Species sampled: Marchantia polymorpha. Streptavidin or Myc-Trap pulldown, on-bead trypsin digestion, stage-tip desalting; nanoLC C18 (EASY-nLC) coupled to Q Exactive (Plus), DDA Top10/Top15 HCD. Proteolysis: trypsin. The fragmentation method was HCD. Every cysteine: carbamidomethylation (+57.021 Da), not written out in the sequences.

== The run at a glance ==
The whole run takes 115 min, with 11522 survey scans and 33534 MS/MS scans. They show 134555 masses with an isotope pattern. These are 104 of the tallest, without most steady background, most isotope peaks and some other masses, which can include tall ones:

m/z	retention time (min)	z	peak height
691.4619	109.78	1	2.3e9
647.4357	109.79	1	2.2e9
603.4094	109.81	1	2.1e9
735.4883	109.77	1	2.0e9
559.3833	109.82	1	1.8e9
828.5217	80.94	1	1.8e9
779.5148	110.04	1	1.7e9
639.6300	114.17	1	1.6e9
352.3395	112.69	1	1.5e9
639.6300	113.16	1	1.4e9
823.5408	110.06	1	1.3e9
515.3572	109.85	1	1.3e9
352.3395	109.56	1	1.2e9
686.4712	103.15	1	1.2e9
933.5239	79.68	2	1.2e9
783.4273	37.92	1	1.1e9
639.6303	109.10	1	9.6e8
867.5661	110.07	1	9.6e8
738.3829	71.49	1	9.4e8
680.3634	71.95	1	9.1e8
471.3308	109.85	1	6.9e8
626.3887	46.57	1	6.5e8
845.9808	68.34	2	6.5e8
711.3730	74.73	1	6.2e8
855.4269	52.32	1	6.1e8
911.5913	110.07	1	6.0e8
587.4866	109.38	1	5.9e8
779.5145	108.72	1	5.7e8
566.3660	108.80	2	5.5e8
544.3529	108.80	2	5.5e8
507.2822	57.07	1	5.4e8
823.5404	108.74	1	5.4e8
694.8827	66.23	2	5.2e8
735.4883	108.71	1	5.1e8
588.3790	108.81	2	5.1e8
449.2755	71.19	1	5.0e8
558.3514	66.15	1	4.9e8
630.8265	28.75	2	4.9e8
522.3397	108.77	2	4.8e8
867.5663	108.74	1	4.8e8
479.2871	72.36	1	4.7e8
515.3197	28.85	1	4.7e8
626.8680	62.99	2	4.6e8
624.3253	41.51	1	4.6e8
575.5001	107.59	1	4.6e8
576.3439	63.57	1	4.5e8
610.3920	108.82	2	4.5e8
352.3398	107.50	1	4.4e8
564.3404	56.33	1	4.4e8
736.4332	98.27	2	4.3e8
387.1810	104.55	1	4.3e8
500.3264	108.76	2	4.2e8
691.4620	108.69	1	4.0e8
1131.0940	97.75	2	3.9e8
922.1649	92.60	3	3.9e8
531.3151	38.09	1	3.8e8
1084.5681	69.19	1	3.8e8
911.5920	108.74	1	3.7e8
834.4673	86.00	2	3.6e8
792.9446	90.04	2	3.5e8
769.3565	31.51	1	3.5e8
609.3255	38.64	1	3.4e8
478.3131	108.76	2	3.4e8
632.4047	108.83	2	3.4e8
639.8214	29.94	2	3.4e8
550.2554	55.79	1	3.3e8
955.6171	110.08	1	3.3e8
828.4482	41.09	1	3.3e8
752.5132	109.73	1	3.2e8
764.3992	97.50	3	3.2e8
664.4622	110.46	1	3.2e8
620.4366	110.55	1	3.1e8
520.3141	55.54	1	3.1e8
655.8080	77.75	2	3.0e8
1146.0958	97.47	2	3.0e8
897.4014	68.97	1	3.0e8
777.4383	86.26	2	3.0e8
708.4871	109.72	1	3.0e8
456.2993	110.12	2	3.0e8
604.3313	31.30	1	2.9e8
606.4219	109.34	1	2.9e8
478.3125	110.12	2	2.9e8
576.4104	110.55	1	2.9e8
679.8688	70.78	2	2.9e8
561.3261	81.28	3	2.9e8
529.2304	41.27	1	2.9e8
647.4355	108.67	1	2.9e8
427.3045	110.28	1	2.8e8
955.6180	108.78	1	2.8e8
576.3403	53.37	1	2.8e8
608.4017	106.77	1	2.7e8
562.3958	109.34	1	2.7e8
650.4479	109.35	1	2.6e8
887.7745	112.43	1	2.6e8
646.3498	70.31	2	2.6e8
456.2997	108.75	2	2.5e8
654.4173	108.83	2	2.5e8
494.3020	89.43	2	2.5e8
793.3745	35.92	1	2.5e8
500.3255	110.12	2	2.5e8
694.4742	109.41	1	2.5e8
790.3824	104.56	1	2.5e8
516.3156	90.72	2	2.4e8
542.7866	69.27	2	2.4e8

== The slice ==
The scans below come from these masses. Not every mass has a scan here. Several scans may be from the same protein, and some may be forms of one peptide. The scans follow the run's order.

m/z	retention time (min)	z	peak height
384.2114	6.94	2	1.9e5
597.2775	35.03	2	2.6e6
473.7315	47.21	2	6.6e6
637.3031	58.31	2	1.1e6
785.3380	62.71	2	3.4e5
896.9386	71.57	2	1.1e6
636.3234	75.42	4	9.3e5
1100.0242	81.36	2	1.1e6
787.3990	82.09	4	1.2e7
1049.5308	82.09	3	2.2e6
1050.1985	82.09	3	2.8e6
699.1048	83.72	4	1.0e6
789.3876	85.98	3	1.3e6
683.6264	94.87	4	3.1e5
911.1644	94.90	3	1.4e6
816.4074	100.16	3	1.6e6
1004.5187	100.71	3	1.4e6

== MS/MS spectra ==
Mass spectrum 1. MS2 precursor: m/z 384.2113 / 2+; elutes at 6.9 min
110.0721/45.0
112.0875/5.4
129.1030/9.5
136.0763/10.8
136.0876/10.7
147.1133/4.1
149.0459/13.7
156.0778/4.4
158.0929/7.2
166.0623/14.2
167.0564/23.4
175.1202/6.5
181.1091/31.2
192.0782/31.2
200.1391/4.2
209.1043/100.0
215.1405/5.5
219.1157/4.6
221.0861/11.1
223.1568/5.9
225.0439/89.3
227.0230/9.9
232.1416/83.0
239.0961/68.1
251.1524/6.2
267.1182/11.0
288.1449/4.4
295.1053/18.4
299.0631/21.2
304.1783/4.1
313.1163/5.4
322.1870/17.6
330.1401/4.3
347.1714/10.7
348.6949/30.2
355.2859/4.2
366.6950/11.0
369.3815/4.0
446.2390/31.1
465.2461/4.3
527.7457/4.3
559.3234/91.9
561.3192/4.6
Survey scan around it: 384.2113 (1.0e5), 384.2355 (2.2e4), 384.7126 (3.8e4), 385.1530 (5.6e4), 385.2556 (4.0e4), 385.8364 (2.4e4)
Peptide call: AHLVDGR (0.99)
Protein: 26S proteasome non-ATPase regulatory subunit 2 homolog (AXG93_1513s1070, A0A176WAY2)
Identified fragments: 175.12 y1; 232.14 y2; 347.17 y3; 446.24 y4; 559.32 y5; 348.69 y6²⁺; 209.10 b2; 322.19 b3; 158.09 y1-NH3; 330.14 y3-NH3; 304.18 b3-H2O; 181.11 a2; 223.16 int. HL-CO; 251.15 int. HL; 465.25 int. HLVD; 110.07 immonium H; 112.09 immonium R-NH3

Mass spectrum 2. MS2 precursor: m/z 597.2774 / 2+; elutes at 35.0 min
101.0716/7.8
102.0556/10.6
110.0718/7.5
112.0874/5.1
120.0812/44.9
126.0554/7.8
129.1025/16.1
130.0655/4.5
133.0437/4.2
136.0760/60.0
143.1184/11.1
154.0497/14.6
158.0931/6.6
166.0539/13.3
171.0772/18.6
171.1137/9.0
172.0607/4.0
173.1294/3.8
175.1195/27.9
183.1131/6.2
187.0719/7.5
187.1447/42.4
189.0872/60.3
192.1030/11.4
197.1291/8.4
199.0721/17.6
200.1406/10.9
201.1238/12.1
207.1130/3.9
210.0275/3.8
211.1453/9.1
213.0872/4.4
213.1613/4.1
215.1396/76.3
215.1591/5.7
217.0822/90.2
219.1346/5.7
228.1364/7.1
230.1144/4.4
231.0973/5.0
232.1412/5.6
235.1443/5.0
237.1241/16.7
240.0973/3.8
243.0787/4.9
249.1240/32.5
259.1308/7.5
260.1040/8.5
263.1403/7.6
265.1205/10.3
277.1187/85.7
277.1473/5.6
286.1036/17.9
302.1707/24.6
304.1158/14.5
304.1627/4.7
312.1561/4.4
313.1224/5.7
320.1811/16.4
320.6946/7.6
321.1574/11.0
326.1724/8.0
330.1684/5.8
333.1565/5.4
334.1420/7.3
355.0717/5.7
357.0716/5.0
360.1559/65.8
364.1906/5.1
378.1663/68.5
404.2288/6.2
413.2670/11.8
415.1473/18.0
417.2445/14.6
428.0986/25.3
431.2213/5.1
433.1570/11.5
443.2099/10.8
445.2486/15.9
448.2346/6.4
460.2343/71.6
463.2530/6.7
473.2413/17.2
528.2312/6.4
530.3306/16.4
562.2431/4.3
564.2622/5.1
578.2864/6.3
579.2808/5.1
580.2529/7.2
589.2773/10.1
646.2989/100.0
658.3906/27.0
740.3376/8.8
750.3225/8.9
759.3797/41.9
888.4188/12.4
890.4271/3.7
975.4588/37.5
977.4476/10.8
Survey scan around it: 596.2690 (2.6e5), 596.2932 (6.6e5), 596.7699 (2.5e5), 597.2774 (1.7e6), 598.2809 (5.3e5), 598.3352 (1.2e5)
Peptide call: SESELGEPMGR selected as M+2 (0.90)
Protein: 26S proteasome non-ATPase regulatory subunit 2 homolog (AXG93_1513s1070, A0A176WAY2)
Identified fragments: 175.12 y1; 232.14 y2; 460.23 y4; 589.28 y5; 646.30 y6; 759.38 y7; 888.42 y8; 975.46 y9; 217.08 b2; 304.12 b3; 433.16 b4; 158.09 y1-NH3; 443.21 y4-NH3; 199.07 b2-H2O; 286.10 b3-H2O; 415.15 b4-H2O; 528.23 b5-H2O; 189.09 a2; 312.16 int. SEL-H2O; 330.17 int. SEL; 102.06 immonium E; 112.09 immonium R-NH3

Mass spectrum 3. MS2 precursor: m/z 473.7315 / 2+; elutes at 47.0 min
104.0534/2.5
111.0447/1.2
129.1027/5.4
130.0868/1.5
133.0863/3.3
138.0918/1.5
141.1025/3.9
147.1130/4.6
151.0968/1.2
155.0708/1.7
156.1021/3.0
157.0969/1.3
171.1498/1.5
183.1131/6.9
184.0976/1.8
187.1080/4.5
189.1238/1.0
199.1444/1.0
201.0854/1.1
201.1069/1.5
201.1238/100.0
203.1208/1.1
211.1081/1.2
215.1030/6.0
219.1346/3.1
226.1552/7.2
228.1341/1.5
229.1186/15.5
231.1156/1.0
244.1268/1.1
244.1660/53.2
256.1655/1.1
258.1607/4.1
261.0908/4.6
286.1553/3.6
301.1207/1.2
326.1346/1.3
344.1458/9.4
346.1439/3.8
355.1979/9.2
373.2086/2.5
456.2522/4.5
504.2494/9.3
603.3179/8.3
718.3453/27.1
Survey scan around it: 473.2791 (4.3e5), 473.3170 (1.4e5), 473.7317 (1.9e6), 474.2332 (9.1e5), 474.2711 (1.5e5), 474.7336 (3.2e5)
Peptide call: DLDVMEPK (0.99)
Protein: 26S proteasome non-ATPase regulatory subunit 2 homolog (AXG93_1513s1070, A0A176WAY2)
Identified fragments: 147.11 y1; 244.17 y2; 373.21 y3; 504.25 y4; 603.32 y5; 718.35 y6; 229.12 b2; 344.15 b3; 129.10 y1-H2O; 130.09 y1-NH3; 226.16 y2-H2O; 355.20 y3-H2O; 211.11 b2-H2O; 326.13 b3-H2O; 201.12 a2; 187.11 int. DV-CO; 203.12 int. VM-CO; 215.10 int. DV; 231.12 int. VM; 261.09 int. ME; 346.14 int. DVM; 104.05 immonium M

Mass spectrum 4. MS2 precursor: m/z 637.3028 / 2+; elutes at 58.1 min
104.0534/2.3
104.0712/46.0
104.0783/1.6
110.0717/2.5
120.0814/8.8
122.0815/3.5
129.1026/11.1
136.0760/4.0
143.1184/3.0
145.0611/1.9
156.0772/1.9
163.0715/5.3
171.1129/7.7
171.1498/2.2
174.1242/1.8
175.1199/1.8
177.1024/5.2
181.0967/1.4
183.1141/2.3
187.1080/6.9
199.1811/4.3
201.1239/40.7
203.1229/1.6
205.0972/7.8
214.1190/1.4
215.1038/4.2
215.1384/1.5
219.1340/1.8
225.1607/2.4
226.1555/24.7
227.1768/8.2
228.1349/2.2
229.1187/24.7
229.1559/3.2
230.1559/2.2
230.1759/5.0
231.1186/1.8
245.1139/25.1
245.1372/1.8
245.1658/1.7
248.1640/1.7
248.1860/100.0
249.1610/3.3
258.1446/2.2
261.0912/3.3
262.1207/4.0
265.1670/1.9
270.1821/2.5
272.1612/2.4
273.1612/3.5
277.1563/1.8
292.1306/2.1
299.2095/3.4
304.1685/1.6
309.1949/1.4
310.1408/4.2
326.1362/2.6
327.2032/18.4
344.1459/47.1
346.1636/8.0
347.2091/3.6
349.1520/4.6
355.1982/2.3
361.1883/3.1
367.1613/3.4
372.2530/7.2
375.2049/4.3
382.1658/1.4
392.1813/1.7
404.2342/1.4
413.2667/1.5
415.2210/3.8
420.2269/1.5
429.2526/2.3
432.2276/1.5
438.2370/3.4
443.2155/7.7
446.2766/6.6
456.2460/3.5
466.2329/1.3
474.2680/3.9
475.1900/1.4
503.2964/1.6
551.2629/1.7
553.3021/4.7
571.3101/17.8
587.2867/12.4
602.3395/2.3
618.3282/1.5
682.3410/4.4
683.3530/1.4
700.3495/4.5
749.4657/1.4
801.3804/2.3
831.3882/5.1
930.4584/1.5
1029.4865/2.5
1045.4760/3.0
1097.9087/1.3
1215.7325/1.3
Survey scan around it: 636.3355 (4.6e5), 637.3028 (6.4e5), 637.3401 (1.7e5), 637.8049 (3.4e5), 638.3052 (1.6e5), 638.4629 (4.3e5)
Compared with scan 3, the neutral mass is about 327.14 Da heavier. Shared peaks include scan 3's b2 and b3. Shifted by that mass: scan 3's y2 to 571.31 (y5 here), y3 to 700.35 (y6 here), y4 to 831.39 (y7 here), y5 to 930.46 (y8 here), y6 to 1045.48 (y9 here).
Peptide call: DLDVMEPKTPE (0.99)
Protein: 26S proteasome non-ATPase regulatory subunit 2 homolog (AXG93_1513s1070, A0A176WAY2)
Identified fragments: 245.11 y2; 346.16 y3; 571.31 y5; 700.35 y6; 831.39 y7; 930.46 y8; 1045.48 y9; 229.12 b2; 344.15 b3; 443.22 b4; 1029.49 b9; 456.25 y4-H2O; 553.30 y5-H2O; 277.16 y5-H2O²⁺; 682.34 y6-H2O; 326.14 b3-H2O; 201.12 a2; 415.22 a4; 309.19 int. PKT-H2O; 327.20 int. PKT; 355.20 int. EPK; 475.19 int. DVME; 104.05 immonium M

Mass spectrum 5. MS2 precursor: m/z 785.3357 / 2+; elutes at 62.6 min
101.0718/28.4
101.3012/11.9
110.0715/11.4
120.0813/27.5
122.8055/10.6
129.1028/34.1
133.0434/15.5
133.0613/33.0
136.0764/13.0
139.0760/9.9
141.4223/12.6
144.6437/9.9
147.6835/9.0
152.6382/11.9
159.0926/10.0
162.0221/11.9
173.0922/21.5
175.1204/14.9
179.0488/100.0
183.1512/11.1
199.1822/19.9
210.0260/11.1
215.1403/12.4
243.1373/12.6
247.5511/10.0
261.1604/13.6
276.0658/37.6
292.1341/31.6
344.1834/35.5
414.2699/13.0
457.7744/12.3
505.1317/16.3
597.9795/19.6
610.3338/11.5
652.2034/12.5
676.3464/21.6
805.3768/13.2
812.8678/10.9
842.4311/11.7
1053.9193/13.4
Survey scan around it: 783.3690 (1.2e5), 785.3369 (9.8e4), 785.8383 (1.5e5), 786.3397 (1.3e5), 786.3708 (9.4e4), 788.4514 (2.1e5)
Peptide call: DCNDFLEKQQLC (0.99)
Protein: 26S proteasome non-ATPase regulatory subunit 2 homolog (AXG93_1513s1070, A0A176WAY2)
Identified fragments: 179.05 y1; 292.13 y2; 676.35 y5; 276.07 b2; 505.13 b4; 652.20 b5; 101.07 immonium Q; 120.08 immonium F; 133.04 immonium C(cam)

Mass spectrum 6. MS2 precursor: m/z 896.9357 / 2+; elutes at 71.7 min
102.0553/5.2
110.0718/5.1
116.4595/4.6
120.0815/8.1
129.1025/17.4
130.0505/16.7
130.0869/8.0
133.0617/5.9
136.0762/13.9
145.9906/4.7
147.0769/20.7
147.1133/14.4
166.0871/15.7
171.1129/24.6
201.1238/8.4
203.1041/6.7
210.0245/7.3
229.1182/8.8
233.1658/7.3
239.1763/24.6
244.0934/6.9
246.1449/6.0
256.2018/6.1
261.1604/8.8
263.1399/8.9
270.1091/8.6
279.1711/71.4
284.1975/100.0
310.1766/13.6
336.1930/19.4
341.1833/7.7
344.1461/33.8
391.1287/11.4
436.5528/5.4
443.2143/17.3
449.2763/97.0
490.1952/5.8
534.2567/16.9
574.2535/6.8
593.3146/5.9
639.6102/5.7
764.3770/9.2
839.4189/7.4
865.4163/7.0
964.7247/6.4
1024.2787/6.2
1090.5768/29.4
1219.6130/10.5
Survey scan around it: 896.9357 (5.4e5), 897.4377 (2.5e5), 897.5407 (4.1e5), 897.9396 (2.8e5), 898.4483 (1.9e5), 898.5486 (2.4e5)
Relative to scan 4, the neutral mass is about 519.27 Da heavier. The peaks in common include scan 4's b2, b3 and b4. Moved by the same mass: scan 4's y2 to 764.38 (y6 here), y3 to 865.42 (y7 here), y5 to 1090.58 (y9 here), y6 to 1219.61 (y10 here).
Peptide call: DLDVMEPKTPEDIYK (0.99)
Protein: 26S proteasome non-ATPase regulatory subunit 2 homolog (AXG93_1513s1070, A0A176WAY2)
Identified fragments: 147.11 y1; 310.18 y2; 764.38 y6; 865.42 y7; 1090.58 y9; 1219.61 y10; 839.42 y14²⁺; 229.12 b2; 344.15 b3; 443.21 b4; 574.25 b5; 129.10 y1-H2O; 130.09 y1-NH3; 201.12 a2; 102.06 immonium E; 136.08 immonium Y

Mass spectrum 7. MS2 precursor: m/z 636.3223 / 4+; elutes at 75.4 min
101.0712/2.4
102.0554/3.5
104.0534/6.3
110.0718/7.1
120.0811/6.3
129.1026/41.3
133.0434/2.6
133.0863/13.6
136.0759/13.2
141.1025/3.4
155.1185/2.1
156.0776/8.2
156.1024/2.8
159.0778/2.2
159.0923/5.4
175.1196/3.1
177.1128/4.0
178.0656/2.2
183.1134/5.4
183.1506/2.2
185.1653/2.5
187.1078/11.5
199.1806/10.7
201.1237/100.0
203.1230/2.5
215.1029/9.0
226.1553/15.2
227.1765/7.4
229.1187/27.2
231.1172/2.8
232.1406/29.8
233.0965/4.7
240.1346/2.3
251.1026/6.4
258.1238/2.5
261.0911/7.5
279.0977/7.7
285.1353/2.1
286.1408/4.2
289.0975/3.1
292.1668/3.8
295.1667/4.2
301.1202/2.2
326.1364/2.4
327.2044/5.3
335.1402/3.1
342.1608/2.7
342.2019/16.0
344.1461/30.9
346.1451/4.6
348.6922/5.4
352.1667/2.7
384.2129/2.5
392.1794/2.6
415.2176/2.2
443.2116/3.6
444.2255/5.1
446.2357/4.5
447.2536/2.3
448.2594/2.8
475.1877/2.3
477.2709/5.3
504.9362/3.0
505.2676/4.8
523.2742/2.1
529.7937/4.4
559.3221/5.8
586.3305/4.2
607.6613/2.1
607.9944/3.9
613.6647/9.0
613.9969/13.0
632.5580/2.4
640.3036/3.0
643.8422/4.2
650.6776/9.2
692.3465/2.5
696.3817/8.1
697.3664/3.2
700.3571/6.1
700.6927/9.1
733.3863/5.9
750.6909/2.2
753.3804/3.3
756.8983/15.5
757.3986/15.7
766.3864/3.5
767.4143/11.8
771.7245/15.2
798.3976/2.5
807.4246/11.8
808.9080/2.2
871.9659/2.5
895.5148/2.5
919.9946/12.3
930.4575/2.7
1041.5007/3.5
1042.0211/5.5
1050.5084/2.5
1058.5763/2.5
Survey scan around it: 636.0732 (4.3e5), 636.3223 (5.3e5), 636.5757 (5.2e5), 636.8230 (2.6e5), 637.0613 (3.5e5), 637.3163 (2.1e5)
Peptide call: DLDVMEPKTPEDIYKAHLVDGR selected as M+1 (0.99)
Protein: 26S proteasome non-ATPase regulatory subunit 2 homolog (AXG93_1513s1070, A0A176WAY2)
Identified fragments: 175.12 y1; 232.14 y2; 446.24 y4; 559.32 y5; 696.38 y6; 348.69 y6²⁺; 767.41 y7; 384.21 y7²⁺; 895.51 y8; 448.26 y8²⁺; 1058.58 y9; 529.79 y9²⁺; 586.33 y10²⁺; 643.84 y11²⁺; 756.90 y13²⁺; 504.94 y13³⁺; 807.42 y14²⁺; 919.99 y16²⁺; 613.66 y16³⁺; 700.36 y18³⁺; 733.39 y19³⁺; 771.72 y20³⁺; 229.12 b2; 344.15 b3; 443.21 b4; 326.14 b3-H2O; 201.12 a2; 415.22 a4; 187.11 int. DV-CO; 203.12 int. VM-CO; 215.10 int. DV; 226.16 int. PK; 231.12 int. VM; 233.10 int. ME-CO; 261.09 int. ME; 292.17 int. YK; 327.20 int. PKT; 346.15 int. DVM; 392.18 int. DIY; 475.19 int. DVME; 102.06 immonium E; 104.05 immonium M; 110.07 immonium H; 136.08 immonium Y; 505.27 y13³⁺ M+1; 614.00 y16³⁺ M+1; 700.69 y18³⁺ M+1; 757.40 y13²⁺ M+1

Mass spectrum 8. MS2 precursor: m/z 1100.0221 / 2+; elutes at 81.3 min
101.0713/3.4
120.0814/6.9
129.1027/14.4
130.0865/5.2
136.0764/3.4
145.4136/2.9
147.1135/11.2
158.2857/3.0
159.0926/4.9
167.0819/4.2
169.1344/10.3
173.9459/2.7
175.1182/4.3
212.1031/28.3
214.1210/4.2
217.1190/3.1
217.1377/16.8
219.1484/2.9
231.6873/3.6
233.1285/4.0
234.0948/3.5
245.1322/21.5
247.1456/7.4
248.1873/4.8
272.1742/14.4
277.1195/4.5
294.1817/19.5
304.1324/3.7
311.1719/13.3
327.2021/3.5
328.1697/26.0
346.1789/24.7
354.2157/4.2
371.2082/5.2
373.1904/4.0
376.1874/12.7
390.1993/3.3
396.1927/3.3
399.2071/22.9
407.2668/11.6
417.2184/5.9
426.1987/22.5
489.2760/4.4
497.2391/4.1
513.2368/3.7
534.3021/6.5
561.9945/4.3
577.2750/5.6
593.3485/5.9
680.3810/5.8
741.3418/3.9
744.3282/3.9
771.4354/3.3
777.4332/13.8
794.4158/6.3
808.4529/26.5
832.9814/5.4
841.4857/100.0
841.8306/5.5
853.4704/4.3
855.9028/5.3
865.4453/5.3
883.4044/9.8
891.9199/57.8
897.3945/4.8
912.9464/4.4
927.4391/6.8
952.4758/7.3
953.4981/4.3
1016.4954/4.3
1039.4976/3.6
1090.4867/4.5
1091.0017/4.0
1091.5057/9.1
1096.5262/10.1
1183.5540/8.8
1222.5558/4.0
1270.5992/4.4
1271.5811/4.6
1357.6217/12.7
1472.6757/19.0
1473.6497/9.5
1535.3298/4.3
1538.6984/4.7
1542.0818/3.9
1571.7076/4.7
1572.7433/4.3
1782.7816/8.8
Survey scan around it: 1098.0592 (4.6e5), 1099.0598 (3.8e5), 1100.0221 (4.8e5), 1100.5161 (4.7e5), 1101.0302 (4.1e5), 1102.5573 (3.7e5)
Peptide call: LMTAPNVDSSSGSSANSWLFK (0.99)
Protein: 26S proteasome non-ATPase regulatory subunit 2 homolog (AXG93_1513s1070, A0A176WAY2)
Identified fragments: 147.11 y1; 294.18 y2; 407.27 y3; 593.35 y4; 680.38 y5; 794.42 y6; 865.45 y7; 952.48 y8; 1096.53 y10; 1183.55 y11; 1270.60 y12; 1357.62 y13; 1472.68 y14; 1571.71 y15; 891.92 y17²⁺; 927.44 y18²⁺; 245.13 b2; 346.18 b3; 417.22 b4; 129.10 y1-H2O; 130.09 y1-NH3; 883.40 y17-NH3²⁺; 328.17 b3-H2O; 399.21 b4-H2O; 217.14 a2; 1091.00 precursor-H2O²⁺; 1091.51 precursor-NH3²⁺; 212.10 int. PN; 214.12 int. NV; 304.13 int. MTA; 311.17 int. PNV; 426.20 int. PNVD; 120.08 immonium F; 159.09 immonium W

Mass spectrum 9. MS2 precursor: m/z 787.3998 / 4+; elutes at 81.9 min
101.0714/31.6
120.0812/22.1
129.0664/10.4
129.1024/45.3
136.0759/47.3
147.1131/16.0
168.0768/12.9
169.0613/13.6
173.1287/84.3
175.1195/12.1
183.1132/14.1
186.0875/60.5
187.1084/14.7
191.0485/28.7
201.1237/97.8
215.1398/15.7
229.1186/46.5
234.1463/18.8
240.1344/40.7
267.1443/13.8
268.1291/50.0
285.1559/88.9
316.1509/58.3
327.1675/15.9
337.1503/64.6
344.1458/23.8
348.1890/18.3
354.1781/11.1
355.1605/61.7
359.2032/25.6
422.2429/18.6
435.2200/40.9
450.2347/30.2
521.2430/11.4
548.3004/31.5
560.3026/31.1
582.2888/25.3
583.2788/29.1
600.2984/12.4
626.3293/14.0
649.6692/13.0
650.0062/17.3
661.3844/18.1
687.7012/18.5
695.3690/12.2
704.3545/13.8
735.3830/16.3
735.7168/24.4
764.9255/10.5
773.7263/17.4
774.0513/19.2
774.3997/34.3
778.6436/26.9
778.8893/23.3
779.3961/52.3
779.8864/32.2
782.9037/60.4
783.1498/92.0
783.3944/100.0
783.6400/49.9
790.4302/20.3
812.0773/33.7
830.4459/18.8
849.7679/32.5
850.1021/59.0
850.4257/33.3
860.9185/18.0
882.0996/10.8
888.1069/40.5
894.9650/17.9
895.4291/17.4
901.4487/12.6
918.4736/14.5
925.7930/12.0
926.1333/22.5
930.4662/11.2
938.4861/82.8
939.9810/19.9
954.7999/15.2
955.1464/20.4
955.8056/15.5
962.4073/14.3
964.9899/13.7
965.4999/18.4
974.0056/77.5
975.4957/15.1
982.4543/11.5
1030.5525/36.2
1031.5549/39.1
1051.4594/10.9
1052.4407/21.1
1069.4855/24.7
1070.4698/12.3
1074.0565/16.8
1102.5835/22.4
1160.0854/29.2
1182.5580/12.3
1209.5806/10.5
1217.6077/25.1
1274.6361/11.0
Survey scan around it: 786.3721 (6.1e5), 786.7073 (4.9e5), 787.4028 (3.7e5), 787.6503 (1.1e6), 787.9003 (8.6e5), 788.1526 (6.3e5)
Peptide call: QGVSLDLDDGSLASEDQKEKLQEIISNSK (0.99)
Protein: 26S proteasome non-ATPase regulatory subunit 2 homolog (AXG93_1513s1070, A0A176WAY2)
Identified fragments: 147.11 y1; 234.15 y2; 348.19 y3; 435.22 y4; 548.30 y5; 661.38 y6; 790.43 y7; 918.47 y8; 1031.55 y9; 830.45 y14²⁺; 894.97 y15²⁺; 938.49 y16²⁺; 974.01 y17²⁺; 649.67 y17³⁺; 1030.55 y18²⁺; 1074.06 y19²⁺; 1102.58 y20²⁺; 735.38 y20³⁺; 1160.09 y21²⁺; 773.73 y21³⁺; 1217.61 y22²⁺; 812.08 y22³⁺; 849.77 y23³⁺; 888.11 y24³⁺; 925.79 y25³⁺; 954.80 y26³⁺; 186.09 b2; 285.16 b3; 600.30 b6; 129.10 y1-H2O; 901.45 y8-NH3; 964.99 y17-H2O²⁺; 965.50 y17-NH3²⁺; 168.08 b2-H2O; 169.06 b2-NH3; 267.14 b3-H2O; 268.13 b3-NH3; 354.18 b4-H2O; 355.16 b4-NH3; 582.29 b6-H2O; 583.28 b6-NH3; 695.37 b7-H2O; 982.45 b10-H2O; 1069.49 b11-H2O; 1070.47 b11-NH3; 1182.56 b12-H2O; 101.07 a1; 782.90 precursor-H2O⁴⁺; 783.15 precursor-NH3⁴⁺; 173.13 int. SL-CO; 183.11 int. SL-H2O; 187.11 int. VS; 201.12 int. SL; 229.12 int. LD; 316.15 int. SLD; 344.15 int. DLD; 650.01 y17³⁺ M+1; 735.72 y20³⁺ M+1; 783.39 precursor-NH3⁴⁺ M+1; 783.64 precursor-NH3⁴⁺ M+2; 850.10 y23³⁺ M+1; 926.13 y25³⁺ M+1

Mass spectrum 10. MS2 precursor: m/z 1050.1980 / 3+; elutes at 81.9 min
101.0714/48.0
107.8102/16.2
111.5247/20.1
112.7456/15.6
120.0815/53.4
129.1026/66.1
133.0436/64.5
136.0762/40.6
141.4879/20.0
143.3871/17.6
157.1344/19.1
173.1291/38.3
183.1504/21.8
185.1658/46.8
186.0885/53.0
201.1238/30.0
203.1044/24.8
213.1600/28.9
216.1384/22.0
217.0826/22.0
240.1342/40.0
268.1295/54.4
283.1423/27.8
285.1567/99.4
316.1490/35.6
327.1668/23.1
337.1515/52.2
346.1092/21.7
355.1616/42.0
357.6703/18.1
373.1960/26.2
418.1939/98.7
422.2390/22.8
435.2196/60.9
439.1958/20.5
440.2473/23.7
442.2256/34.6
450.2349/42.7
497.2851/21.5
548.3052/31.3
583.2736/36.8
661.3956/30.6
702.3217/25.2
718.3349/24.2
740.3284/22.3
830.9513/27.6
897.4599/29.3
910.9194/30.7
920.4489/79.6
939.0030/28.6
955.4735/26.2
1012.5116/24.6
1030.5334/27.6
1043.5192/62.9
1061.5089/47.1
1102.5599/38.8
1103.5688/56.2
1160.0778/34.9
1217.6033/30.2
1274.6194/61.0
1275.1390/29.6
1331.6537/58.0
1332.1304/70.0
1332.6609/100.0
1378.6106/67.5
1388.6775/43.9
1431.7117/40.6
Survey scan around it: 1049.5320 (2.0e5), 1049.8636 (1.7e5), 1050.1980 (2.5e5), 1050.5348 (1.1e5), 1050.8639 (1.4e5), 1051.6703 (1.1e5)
Peptide call: QGVSLDLDDGSLASEDQKEKLQEIISNSK selected as M+2 (0.90)
Protein: 26S proteasome non-ATPase regulatory subunit 2 homolog (AXG93_1513s1070, A0A176WAY2)
Identified fragments: 435.22 y4; 548.31 y5; 661.40 y6; 1030.53 y18²⁺; 1102.56 y20²⁺; 1160.08 y21²⁺; 1217.60 y22²⁺; 1331.65 y24²⁺; 1431.71 y26²⁺; 186.09 b2; 285.16 b3; 129.10 y1-H2O; 216.14 y2-H2O; 418.19 y4-NH3; 268.13 b3-NH3; 355.16 b4-NH3; 583.27 b6-NH3; 101.07 a1; 1043.52 precursor-H2O³⁺; 316.15 int. SLD

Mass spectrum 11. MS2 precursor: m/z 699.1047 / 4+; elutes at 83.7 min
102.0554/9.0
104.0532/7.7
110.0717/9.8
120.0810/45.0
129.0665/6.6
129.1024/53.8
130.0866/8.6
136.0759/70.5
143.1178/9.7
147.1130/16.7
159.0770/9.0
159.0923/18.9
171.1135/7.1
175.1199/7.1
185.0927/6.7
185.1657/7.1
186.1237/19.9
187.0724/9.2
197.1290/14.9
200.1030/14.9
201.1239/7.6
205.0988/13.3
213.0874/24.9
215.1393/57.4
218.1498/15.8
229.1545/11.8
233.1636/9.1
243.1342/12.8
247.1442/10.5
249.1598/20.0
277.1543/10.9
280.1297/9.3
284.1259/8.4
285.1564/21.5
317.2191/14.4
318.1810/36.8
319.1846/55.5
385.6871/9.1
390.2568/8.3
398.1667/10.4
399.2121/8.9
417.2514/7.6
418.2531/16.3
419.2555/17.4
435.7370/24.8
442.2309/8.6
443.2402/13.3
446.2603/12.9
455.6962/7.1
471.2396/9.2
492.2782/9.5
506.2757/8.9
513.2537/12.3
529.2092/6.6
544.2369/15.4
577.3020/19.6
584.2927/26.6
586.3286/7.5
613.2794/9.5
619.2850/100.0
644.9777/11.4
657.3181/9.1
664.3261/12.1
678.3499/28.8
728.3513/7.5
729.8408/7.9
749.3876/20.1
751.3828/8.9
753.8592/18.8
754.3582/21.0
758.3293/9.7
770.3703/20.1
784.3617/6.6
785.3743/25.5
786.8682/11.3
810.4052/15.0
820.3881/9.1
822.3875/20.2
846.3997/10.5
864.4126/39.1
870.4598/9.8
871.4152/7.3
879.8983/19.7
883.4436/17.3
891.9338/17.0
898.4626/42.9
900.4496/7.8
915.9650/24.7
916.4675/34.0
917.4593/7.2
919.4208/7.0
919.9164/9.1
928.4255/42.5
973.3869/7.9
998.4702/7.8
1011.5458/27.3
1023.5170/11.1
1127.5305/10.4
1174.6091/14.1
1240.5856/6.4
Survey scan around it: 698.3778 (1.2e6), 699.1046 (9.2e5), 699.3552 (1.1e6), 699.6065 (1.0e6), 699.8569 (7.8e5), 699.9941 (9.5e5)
Peptide call: FLCHGLGLLYLGKQDDVDATMEVAK (0.99)
Protein: 26S proteasome non-ATPase regulatory subunit 2 homolog (AXG93_1513s1070, A0A176WAY2)
Identified fragments: 147.11 y1; 218.15 y2; 317.22 y3; 446.26 y4; 577.30 y5; 678.35 y6; 749.39 y7; 864.41 y8; 753.86 y14²⁺; 810.41 y15²⁺; 891.93 y16²⁺; 728.35 b6; 785.37 b7; 898.46 b8; 1011.55 b9; 506.28 b9²⁺; 1174.61 b10; 915.97 b16²⁺; 129.10 y1-H2O; 130.09 y1-NH3; 201.12 y2-NH3; 846.40 y8-H2O; 233.16 a2; 102.06 immonium E; 104.05 immonium M; 110.07 immonium H; 120.08 immonium F; 136.08 immonium Y; 754.36 y14²⁺ M+1; 916.47 b16²⁺ M+1

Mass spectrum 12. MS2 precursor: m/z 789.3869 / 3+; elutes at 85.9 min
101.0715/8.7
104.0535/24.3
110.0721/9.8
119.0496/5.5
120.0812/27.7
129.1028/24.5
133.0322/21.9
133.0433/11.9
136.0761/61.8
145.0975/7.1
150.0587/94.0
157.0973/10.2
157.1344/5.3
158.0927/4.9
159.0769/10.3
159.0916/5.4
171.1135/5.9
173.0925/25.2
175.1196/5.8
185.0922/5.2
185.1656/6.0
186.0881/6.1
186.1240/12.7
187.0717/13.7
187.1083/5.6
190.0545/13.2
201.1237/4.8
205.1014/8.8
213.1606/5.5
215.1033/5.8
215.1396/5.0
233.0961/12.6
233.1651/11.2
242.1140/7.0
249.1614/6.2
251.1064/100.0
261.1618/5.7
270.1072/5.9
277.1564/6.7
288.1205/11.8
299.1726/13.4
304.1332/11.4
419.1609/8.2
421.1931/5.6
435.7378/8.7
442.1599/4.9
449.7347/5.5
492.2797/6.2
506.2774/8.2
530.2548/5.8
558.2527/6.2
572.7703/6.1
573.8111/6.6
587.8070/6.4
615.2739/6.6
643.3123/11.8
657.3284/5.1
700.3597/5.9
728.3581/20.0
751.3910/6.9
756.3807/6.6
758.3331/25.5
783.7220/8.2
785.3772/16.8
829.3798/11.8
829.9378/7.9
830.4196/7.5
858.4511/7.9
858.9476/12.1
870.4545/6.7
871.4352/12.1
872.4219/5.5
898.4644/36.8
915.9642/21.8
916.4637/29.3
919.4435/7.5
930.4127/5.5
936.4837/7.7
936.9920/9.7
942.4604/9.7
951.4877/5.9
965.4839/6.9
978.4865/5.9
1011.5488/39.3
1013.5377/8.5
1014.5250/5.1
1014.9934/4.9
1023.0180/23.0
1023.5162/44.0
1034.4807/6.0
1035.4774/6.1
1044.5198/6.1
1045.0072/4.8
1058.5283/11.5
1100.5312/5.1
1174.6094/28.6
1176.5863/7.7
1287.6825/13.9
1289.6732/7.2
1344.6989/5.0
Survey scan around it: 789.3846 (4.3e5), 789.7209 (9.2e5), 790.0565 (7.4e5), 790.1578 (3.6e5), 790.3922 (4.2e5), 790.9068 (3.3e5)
Relative to scan 11, the neutral mass is about 427.25 Da lighter. The peaks in common include that scan's b6, b7, b8, b9, b9²⁺, b10 and b16²⁺. Shifted by that mass: that scan's y6 to 251.11 (y2 here).
Peptide call: FLCHGLGLLYLGKQDDVDATM (0.99)
Protein: 26S proteasome non-ATPase regulatory subunit 2 homolog (AXG93_1513s1070, A0A176WAY2)
Identified fragments: 150.06 y1; 251.11 y2; 261.16 b2; 421.19 b3; 558.25 b4; 615.27 b5; 728.36 b6; 785.38 b7; 898.46 b8; 449.73 b8²⁺; 1011.55 b9; 506.28 b9²⁺; 1174.61 b10; 587.81 b10²⁺; 1287.68 b11; 1344.70 b12; 858.45 b15²⁺; 915.96 b16²⁺; 1023.02 b18²⁺; 1058.53 b19²⁺; 233.10 y2-H2O; 304.13 y3-H2O; 419.16 y4-H2O; 1045.01 y19-NH3²⁺; 1100.53 b20-NH3²⁺; 233.17 a2; 530.25 a4; 700.36 a6; 783.72 precursor-NH3³⁺; 145.10 int. AT-CO; 159.08 int. DA-CO; 171.11 int. GL; 173.09 int. AT; 186.12 int. GK; 187.07 int. DA; 187.11 int. DV-CO; 215.10 int. DV; 249.16 int. LY-CO; 270.11 int. DAT-H2O; 277.16 int. LY; 288.12 int. DAT; 101.07 immonium Q; 104.05 immonium M; 110.07 immonium H; 120.08 immonium F; 133.04 immonium C(cam); 136.08 immonium Y; 858.95 b15²⁺ M+1; 916.46 b16²⁺ M+1; 1023.52 b18²⁺ M+1

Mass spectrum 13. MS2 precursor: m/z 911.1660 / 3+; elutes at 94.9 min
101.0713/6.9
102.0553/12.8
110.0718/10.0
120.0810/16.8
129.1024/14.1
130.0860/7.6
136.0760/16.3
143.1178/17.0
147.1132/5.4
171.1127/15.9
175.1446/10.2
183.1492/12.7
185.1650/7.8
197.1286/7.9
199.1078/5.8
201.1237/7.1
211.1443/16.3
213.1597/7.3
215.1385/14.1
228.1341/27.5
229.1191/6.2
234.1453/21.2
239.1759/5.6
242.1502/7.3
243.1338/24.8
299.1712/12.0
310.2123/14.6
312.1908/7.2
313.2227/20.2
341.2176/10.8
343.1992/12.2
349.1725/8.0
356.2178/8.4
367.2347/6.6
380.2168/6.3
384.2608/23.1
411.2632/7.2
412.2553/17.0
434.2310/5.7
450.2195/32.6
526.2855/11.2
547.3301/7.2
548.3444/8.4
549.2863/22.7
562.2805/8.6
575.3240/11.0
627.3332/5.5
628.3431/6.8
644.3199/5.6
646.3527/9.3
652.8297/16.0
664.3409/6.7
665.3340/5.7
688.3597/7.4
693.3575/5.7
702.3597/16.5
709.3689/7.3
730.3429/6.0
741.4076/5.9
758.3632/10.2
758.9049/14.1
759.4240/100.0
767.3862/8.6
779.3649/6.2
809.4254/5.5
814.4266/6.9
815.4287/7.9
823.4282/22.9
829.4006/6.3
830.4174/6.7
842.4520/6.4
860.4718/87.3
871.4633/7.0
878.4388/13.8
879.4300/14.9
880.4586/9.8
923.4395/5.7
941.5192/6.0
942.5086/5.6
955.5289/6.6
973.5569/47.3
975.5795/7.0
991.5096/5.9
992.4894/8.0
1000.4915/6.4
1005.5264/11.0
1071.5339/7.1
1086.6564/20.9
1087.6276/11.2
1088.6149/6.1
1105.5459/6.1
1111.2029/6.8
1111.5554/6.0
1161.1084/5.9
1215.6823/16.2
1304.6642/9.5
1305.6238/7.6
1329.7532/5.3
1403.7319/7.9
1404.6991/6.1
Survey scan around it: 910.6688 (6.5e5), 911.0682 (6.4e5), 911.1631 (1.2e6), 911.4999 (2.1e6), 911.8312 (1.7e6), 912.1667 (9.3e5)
Peptide call: GLGLAYAGSQKEEVLELLTPIVTDSK (0.99)
Protein: 26S proteasome non-ATPase regulatory subunit 2 homolog (AXG93_1513s1070, A0A176WAY2)
Identified fragments: 147.11 y1; 234.15 y2; 349.17 y3; 450.22 y4; 549.29 y5; 759.42 y7; 380.22 y7²⁺; 860.47 y8; 973.56 y9; 1215.68 y11; 171.11 b2; 228.13 b3; 341.22 b4; 412.26 b5; 575.32 b6; 646.35 b7; 652.83 b13²⁺; 1403.73 b14; 702.36 b14²⁺; 758.90 b15²⁺; 823.43 b16²⁺; 129.10 y1-H2O; 130.09 y1-NH3; 741.41 y7-H2O; 842.45 y8-H2O; 628.34 b7-H2O; 644.32 b13-NH3²⁺; 693.36 b14-H2O²⁺; 814.43 b16-H2O²⁺; 871.46 b17-NH3²⁺; 143.12 a2; 313.22 a4; 384.26 a5; 183.15 int. PI-CO; 185.17 int. VL-CO; 197.13 int. LT-H2O; 199.11 int. TP; 201.12 int. VT; 211.14 int. PI; 213.16 int. VL; 215.14 int. LT; 229.12 int. EV; 242.15 int. GLA; 243.13 int. LE; 310.21 int. PIV; 312.19 int. LTP; 356.22 int. LEL; 411.26 int. TPIV; 526.29 int. PIVTD; 101.07 immonium Q; 102.06 immonium E; 136.08 immonium Y

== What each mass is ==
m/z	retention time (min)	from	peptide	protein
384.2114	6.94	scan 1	AHLVDGR	26S proteasome non-ATPase regulatory subunit 2 homolog (A0A176WAY2)
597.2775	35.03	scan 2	SESELGEPMGR selected as M+2	26S proteasome non-ATPase regulatory subunit 2 homolog (A0A176WAY2)
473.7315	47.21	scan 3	DLDVMEPK	26S proteasome non-ATPase regulatory subunit 2 homolog (A0A176WAY2)
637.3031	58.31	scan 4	DLDVMEPKTPE	26S proteasome non-ATPase regulatory subunit 2 homolog (A0A176WAY2)
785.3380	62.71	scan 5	DCNDFLEKQQLC	26S proteasome non-ATPase regulatory subunit 2 homolog (A0A176WAY2)
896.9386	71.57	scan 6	DLDVMEPKTPEDIYK	26S proteasome non-ATPase regulatory subunit 2 homolog (A0A176WAY2)
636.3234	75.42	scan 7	DLDVMEPKTPEDIYKAHLVDGR selected as M+1	26S proteasome non-ATPase regulatory subunit 2 homolog (A0A176WAY2)
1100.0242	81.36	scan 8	LMTAPNVDSSSGSSANSWLFK	26S proteasome non-ATPase regulatory subunit 2 homolog (A0A176WAY2)
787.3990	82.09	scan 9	QGVSLDLDDGSLASEDQKEKLQEIISNSK	26S proteasome non-ATPase regulatory subunit 2 homolog (A0A176WAY2)
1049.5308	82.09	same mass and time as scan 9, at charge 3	QGVSLDLDDGSLASEDQKEKLQEIISNSK	26S proteasome non-ATPase regulatory subunit 2 homolog (A0A176WAY2)
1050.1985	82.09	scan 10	QGVSLDLDDGSLASEDQKEKLQEIISNSK selected as M+2	26S proteasome non-ATPase regulatory subunit 2 homolog (A0A176WAY2)
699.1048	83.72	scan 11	FLCHGLGLLYLGKQDDVDATMEVAK	26S proteasome non-ATPase regulatory subunit 2 homolog (A0A176WAY2)
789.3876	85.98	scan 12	FLCHGLGLLYLGKQDDVDATM	26S proteasome non-ATPase regulatory subunit 2 homolog (A0A176WAY2)
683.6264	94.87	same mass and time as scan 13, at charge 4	GLGLAYAGSQKEEVLELLTPIVTDSK	26S proteasome non-ATPase regulatory subunit 2 homolog (A0A176WAY2)
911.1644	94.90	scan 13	GLGLAYAGSQKEEVLELLTPIVTDSK	26S proteasome non-ATPase regulatory subunit 2 homolog (A0A176WAY2)
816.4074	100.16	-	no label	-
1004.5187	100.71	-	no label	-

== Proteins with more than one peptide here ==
- Scans 1, 2, 3, 4, 5, 6, 7, 8, 9, 10, 11, 12 and 13: 12 peptides of 26S proteasome non-ATPase regulatory subunit 2 homolog (AXG93_1513s1070, A0A176WAY2). These scans cover residues 286-297, 303-331, 342-363, 395-415, 498-523 and 560-595 of its 1009 residues.